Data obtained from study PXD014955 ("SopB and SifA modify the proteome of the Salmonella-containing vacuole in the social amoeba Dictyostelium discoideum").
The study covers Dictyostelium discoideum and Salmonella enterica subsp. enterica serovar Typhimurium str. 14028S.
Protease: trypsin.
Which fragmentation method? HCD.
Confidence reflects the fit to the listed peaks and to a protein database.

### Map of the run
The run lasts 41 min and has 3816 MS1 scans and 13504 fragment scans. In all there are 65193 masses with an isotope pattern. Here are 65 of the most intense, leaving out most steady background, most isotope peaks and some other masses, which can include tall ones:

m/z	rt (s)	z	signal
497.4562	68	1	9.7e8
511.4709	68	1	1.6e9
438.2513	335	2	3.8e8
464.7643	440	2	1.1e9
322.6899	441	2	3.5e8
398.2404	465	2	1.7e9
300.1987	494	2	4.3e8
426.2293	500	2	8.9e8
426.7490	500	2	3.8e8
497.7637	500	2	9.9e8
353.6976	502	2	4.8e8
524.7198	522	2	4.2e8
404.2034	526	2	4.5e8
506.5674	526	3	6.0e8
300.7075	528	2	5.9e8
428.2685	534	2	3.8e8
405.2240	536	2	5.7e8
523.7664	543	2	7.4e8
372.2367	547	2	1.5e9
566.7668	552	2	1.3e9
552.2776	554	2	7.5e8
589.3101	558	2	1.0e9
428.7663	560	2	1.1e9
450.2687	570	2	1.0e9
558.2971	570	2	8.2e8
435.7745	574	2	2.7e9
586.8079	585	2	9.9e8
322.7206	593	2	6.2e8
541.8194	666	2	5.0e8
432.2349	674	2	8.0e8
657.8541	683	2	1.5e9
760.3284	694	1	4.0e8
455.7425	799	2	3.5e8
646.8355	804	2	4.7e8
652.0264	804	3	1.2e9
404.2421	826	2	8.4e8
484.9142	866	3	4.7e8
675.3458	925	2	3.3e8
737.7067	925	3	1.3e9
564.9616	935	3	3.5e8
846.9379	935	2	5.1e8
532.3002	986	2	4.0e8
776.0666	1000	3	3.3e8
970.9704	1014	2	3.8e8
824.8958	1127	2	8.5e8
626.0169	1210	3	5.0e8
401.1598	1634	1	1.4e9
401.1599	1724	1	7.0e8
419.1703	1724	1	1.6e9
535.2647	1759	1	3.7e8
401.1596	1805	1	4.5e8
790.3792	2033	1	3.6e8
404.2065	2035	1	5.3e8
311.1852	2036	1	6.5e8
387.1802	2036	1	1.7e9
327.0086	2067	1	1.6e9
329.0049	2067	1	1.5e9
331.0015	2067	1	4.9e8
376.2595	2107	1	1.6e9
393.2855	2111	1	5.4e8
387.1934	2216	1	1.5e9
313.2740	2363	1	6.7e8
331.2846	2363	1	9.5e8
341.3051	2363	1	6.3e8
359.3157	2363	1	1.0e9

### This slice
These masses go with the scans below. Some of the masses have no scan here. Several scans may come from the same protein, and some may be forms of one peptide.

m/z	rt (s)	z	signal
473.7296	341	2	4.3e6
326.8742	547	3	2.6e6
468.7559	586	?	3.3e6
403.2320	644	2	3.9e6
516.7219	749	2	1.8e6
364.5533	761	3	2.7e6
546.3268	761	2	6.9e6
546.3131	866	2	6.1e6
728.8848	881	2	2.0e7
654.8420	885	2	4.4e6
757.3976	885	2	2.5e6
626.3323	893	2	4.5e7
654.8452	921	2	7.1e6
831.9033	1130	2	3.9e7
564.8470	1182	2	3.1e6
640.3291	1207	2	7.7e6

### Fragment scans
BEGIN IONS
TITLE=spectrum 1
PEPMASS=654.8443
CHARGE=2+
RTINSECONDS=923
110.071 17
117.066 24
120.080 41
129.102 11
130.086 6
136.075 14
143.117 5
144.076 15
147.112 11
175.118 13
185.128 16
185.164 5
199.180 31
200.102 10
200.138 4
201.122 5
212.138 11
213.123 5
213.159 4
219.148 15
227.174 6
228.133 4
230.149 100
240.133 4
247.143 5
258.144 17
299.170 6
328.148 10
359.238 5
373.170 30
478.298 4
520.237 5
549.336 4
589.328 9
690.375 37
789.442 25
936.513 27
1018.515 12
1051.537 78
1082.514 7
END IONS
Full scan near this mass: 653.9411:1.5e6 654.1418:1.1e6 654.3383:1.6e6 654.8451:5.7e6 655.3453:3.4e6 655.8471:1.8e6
Peak identities:
117.07  a1
120.08  immonium F
175.12  y1
185.13  internal IA
201.12  internal VT
219.15  internal FV-28
230.15  a2
240.13  b2-18
247.14  internal FV
258.14  b2
359.24  y3
373.17  b3
520.24  b4
589.33  y5
690.38  y6
789.44  y7
936.51  y8
1051.54  y9
Proposed sequence: [Carbamidomethyl]-SIDFVTTEIAR, 0.65
From: Protein disulfide-isomerase 1 (pdi1, Q86IA3), if the peptide is right

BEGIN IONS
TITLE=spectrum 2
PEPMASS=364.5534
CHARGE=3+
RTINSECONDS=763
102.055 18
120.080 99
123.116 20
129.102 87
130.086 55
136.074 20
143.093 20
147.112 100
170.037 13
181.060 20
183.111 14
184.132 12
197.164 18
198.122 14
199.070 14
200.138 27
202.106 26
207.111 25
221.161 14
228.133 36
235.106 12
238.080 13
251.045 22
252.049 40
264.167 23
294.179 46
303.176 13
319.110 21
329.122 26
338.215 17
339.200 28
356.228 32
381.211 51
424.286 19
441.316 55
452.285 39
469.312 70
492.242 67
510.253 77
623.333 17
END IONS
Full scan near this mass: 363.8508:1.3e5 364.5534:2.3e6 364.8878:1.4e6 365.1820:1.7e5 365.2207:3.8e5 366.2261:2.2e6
Peak identities:
102.06  immonium E
120.08  immonium F
129.10  y1-18
130.09  y1-17
147.11  y1
200.14  internal LN-28
207.11  internal SF-28
228.13  internal LN
235.11  internal SF
294.18  y2
338.22  b3-18
339.20  b3-17
356.23  b3
381.21  y3
441.32  a4
452.29  b4-17
469.31  b4
492.24  y4-18
510.25  y4
623.33  y5
Proposed sequence: KLNILESFK, 0.99
From: Protein disulfide-isomerase 1 (pdi1, Q86IA3)

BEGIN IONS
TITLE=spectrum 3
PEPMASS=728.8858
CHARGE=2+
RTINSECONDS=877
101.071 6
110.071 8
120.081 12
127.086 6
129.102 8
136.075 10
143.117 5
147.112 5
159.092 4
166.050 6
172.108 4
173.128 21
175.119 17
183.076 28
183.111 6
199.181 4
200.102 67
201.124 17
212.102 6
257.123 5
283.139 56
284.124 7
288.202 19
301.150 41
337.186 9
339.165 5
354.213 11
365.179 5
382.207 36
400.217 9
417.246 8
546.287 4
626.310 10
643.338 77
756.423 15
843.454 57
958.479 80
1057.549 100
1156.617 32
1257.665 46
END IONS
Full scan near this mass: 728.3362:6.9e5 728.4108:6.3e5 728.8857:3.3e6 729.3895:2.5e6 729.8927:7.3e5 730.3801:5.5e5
Peak identities:
101.07  immonium Q
172.11  a2
173.13  internal TV-28
175.12  y1
183.08  b2-17
183.11  internal TV-18
200.10  b2
201.12  internal TV
283.14  b3-18
284.12  b3-17
288.20  y2
301.15  b3
382.21  b4-18
400.22  b4
417.25  y3
546.29  y4
626.31  y5-17
643.34  y5
756.42  y6
843.45  y7
958.48  y8
1057.55  y9
1156.62  y10
1257.67  y11
Proposed sequence: AQTVVDSLPEELR, 0.99
From: Protein disulfide-isomerase 1 (pdi1, Q86IA3)

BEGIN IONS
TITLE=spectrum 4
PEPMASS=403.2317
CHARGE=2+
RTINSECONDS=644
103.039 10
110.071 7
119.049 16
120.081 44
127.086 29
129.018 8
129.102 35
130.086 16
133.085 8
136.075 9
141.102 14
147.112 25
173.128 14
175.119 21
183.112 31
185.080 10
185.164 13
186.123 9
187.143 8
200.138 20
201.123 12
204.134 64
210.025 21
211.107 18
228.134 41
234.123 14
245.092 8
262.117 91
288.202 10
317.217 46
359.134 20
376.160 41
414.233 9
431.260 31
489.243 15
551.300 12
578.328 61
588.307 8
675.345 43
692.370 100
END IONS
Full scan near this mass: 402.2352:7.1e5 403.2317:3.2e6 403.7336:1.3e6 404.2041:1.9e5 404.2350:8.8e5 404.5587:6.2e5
Peak identities:
120.08  immonium F
129.10  y1-18
130.09  y1-17
147.11  y1
186.12  y2-18
200.14  a2
204.13  y2
211.11  b2-17
228.13  b2
234.12  internal NF-28
262.12  internal NF
317.22  y3
376.16  internal NFN
414.23  y4-17
431.26  y4
489.24  b4
578.33  y5
675.35  y6-17
692.37  y6
Proposed sequence: INFNIGK, 0.99
From: Uncharacterized protein (DDB_G0270466, Q55EE3)

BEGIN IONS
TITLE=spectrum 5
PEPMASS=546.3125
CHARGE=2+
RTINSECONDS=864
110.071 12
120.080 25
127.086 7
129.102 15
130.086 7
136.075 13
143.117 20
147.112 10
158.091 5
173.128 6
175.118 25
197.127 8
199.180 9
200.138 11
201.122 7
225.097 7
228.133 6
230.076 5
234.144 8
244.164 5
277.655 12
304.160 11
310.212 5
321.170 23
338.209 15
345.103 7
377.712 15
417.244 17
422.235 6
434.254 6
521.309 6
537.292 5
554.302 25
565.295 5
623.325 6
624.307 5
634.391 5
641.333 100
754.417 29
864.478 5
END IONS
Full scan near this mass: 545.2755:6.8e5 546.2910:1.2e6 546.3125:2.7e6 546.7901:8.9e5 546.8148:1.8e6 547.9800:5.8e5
Peak identities:
110.07  immonium H
158.09  y1-17
173.13  internal IS-28
175.12  y1
197.13  a2
201.12  internal IS
225.10  internal SH
277.66  y4^2
304.16  y2
310.21  a3
321.17  y5^2
338.21  b3
377.71  y6^2
417.24  y3
434.25  y7^2
554.30  y4
623.33  y5-18
624.31  y5-17
641.33  y5
754.42  y6
Proposed sequence: [Gln->pyro-Glu]-QLLISHIER, 0.99
From: Uncharacterized protein (DDB_G0270466, Q55EE3)

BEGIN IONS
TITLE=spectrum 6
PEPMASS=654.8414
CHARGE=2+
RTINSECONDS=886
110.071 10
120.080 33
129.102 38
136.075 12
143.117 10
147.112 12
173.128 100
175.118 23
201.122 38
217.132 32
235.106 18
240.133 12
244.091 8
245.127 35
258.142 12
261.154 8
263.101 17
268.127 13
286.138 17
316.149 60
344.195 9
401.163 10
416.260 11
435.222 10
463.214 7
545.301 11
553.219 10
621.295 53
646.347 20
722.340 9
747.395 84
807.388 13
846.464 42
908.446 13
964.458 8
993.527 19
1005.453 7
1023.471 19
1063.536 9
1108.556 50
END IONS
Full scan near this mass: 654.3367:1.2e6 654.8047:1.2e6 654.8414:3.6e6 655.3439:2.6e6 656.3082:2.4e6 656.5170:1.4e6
Peak identities:
120.08  immonium F
173.13  a2
175.12  y1
201.12  b2
235.11  internal DF-28
263.10  internal DF
316.15  b3
435.22  a4
463.21  b4
545.30  y4
646.35  y5
747.40  y6
846.46  y7
993.53  y8
1108.56  y9
Proposed sequence: SIDFVTTE[Carbamidomethyl]IAR, 0.45
From: Protein disulfide-isomerase 1 (pdi1, Q86IA3), if the peptide is right

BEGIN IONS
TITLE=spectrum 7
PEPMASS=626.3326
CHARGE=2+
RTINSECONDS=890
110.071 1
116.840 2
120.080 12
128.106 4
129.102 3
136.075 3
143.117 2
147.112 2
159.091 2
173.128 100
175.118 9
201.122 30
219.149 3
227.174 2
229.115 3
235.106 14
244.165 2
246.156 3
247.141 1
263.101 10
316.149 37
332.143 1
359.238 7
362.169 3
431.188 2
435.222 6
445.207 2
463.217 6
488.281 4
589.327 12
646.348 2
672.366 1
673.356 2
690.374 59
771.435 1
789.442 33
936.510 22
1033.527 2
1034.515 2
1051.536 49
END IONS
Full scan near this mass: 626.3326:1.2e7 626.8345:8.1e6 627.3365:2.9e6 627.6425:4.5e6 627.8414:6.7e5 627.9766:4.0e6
Peak identities:
120.08  immonium F
173.13  a2
175.12  y1
201.12  b2
219.15  internal FV-28
235.11  internal DF-28
246.16  y2
247.14  internal FV
263.10  internal DF
316.15  b3
332.14  internal TTE
359.24  y3
362.17  internal DFV
435.22  a4
445.21  b4-18
463.22  b4
488.28  y4
589.33  y5
672.37  y6-18
690.37  y6
771.44  y7-18
789.44  y7
936.51  y8
1033.53  y9-18
1034.52  y9-17
1051.54  y9
Proposed sequence: SIDFVTTEIAR, 0.99
From: Protein disulfide-isomerase 1 (pdi1, Q86IA3)

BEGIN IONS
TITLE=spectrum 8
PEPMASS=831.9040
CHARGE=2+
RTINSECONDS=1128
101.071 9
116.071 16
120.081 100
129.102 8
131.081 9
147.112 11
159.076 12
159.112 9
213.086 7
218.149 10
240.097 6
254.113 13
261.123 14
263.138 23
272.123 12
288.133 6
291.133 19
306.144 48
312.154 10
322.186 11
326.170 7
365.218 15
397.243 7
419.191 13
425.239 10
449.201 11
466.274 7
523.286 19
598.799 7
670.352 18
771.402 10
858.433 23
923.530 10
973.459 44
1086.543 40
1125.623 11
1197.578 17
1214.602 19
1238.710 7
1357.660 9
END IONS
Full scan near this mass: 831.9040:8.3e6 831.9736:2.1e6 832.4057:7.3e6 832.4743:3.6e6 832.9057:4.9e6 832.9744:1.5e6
Peak identities: no assignments
Proposed sequence: no confident match

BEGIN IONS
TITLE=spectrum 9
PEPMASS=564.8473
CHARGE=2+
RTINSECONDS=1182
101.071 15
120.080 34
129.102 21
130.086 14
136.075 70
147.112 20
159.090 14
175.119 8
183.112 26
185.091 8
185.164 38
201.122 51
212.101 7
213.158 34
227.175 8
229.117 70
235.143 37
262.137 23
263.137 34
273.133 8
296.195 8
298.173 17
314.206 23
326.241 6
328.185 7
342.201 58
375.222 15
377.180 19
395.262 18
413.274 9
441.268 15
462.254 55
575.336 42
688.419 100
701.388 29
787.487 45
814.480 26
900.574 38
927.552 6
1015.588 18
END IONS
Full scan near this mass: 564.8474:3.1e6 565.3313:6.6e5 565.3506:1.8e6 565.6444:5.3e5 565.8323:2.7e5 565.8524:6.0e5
Peak identities:
129.10  y1-18
130.09  y1-17
147.11  y1
185.16  internal LV-28
201.12  a2
213.16  internal LV
227.18  internal LL
229.12  b2
262.14  y2
314.21  a3
326.24  internal LVL
328.19  internal DLV
342.20  b3
375.22  y3
413.27  a4
441.27  b4
462.25  y4
575.34  y5
688.42  y6
787.49  y7
900.57  y8
1015.59  y9
Proposed sequence: LDLVLLSLDK, 0.99
From: Uncharacterized protein (DDB_G0270466, Q55EE3)

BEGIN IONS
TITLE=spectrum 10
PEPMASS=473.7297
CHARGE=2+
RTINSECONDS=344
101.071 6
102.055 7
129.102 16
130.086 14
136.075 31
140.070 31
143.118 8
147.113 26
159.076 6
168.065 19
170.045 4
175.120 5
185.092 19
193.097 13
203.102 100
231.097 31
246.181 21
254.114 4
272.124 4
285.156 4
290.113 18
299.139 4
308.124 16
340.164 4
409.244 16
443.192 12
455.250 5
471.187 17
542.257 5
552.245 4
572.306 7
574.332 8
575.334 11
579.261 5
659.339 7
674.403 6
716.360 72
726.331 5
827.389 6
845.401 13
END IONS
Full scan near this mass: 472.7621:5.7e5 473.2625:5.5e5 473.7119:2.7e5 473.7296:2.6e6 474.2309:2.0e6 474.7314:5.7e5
Peak identities:
102.06  immonium E
129.10  y1-18
130.09  y1-17
136.08  immonium Y
147.11  y1
203.10  a2
231.10  b2
246.18  y2
290.11  internal GSY-18
308.12  internal GSY
409.24  y3
471.19  internal GSYY
572.31  y4
659.34  y5
716.36  y6
827.39  y7-18
845.40  y7
Proposed sequence: TEGSYYVK, 0.99
From: Protein disulfide-isomerase 1 (pdi1, Q86IA3)

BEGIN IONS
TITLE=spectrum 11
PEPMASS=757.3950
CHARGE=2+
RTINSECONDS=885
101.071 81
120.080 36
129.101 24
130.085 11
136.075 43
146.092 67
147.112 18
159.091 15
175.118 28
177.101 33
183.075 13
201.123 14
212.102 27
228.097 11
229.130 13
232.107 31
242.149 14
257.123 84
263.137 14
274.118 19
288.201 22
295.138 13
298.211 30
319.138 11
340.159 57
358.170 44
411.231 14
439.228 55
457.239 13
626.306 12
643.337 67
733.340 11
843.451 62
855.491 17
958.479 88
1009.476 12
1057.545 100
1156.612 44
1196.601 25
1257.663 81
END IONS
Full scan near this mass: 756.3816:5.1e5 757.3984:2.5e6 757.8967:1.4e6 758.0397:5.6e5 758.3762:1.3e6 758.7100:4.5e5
Compared with scan 3, this peptide measures about 57.02 Da heavier. Recurring here: scan 3's y1, y2, y5, y7, y8, y9, y10 and y11. Moved by the same mass: that scan's b2 to 257.12, b3 to 358.17, b4 to 457.24.
Peak identities:
101.07  a1
175.12  y1
201.12  internal TV
229.13  a2
257.12  b2
288.20  y2
340.16  b3-18
358.17  b3
439.23  b4-18
457.24  b4
626.31  y5-17
643.34  y5
843.45  y7
958.48  y8
1057.55  y9
1156.61  y10
1257.66  y11
Proposed sequence: [Carbamidomethyl]-AQTVVDSLPEELR, 0.75
From: Protein disulfide-isomerase 1 (pdi1, Q86IA3), if the peptide is right

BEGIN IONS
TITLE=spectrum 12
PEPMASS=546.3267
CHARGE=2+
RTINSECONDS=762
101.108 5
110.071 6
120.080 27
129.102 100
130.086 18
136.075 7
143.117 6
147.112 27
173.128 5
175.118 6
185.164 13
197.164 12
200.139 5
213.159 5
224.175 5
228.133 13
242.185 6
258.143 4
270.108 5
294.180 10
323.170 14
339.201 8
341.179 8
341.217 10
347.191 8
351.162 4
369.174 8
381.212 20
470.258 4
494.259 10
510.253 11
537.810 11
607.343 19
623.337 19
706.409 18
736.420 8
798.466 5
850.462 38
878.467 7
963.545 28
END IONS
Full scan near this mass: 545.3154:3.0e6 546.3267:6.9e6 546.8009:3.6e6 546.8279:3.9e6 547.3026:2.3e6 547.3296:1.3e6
Same neutral mass as scan 2, in a different charge state and at about the same time. Shared peaks include scan 2's y1, y2, y3, y4 and y5.
Peak identities:
101.11  a1
120.08  immonium F
129.10  y1-18
130.09  y1-17
147.11  y1
200.14  internal LN-28
224.18  b2-18
228.13  internal LN
242.19  b2
294.18  y2
339.20  b3-17
341.22  internal LNI
381.21  y3
470.26  internal NILE
510.25  y4
537.81  precursor-17^2
623.34  y5
736.42  y6
798.47  b7
850.46  y7
963.55  y8
Proposed sequence: KLNILESFK, 0.99
From: Protein disulfide-isomerase 1 (pdi1, Q86IA3)

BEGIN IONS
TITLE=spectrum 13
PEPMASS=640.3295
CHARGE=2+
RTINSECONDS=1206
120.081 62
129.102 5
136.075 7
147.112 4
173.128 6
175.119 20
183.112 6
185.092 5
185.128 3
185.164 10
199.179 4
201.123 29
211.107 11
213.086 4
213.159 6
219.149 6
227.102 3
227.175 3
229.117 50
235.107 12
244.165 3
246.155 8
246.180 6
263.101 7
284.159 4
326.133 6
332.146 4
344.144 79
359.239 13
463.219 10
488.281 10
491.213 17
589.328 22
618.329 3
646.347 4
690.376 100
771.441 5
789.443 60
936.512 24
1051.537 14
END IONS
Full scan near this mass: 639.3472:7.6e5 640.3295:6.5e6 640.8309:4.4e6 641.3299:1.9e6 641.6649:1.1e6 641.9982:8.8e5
Against scan 7, the neutral mass is about 27.99 Da heavier. The peaks in common include scan 7's y2, y3, y4, y5, y6, y7, y8 and y9. Moved by the same mass: that scan's b2 to 229.12, b3 to 344.14, b4 to 491.21.
Peak identities:
120.08  immonium F
175.12  y1
185.13  internal IA
201.12  a2
211.11  b2-18
229.12  b2
235.11  internal DF-28
246.16  y2
263.10  internal DF
326.13  b3-18
332.15  internal TTE
344.14  b3
359.24  y3
463.22  a4
488.28  y4
491.21  b4
589.33  y5
690.38  y6
789.44  y7
936.51  y8
1051.54  y9
Proposed sequence: [Formyl]-SIDFVTTEIAR, 0.65; alternatively S[Formyl]IDFVTTEIAR, 0.20
Too few site-determining ions to place the modification firmly.
From: Protein disulfide-isomerase 1 (pdi1, Q86IA3)

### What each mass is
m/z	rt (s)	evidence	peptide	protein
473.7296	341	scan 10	TEGSYYVK	pdi1
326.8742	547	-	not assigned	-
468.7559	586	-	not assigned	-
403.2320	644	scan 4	INFNIGK	Uncharacterized protein (Q55EE3)
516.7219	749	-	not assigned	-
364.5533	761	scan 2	KLNILESFK	pdi1
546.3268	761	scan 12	KLNILESFK	pdi1
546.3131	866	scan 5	[Gln->pyro-Glu]-QLLISHIER	Uncharacterized protein (Q55EE3)
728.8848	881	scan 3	AQTVVDSLPEELR	pdi1
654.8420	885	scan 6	SIDFVTTE[Carbamidomethyl]IAR (only a guess)	pdi1, if the peptide is right
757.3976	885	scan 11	[Carbamidomethyl]-AQTVVDSLPEELR (uncertain)	pdi1, if the peptide is right
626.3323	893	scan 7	SIDFVTTEIAR	pdi1
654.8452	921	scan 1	[Carbamidomethyl]-SIDFVTTEIAR (uncertain)	pdi1, if the peptide is right
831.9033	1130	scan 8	not assigned	-
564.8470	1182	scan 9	LDLVLLSLDK	Uncharacterized protein (Q55EE3)
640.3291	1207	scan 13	[Formyl]-SIDFVTTEIAR (site uncertain)	pdi1

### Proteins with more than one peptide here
- Scans 2, 3, 7, 10, 12 and 13: 4 peptides of Protein disulfide-isomerase 1 (pdi1, Q86IA3). These scans cover residues 294-314, 323-333 and 353-361 of its 363 residues. Scans 1, 6 and 11 may belong here too.
- Scans 4, 5 and 9: 3 peptides of Uncharacterized protein (DDB_G0270466, Q55EE3). These scans cover residues 102-108, 209-218 and 363-371 of its 464 residues.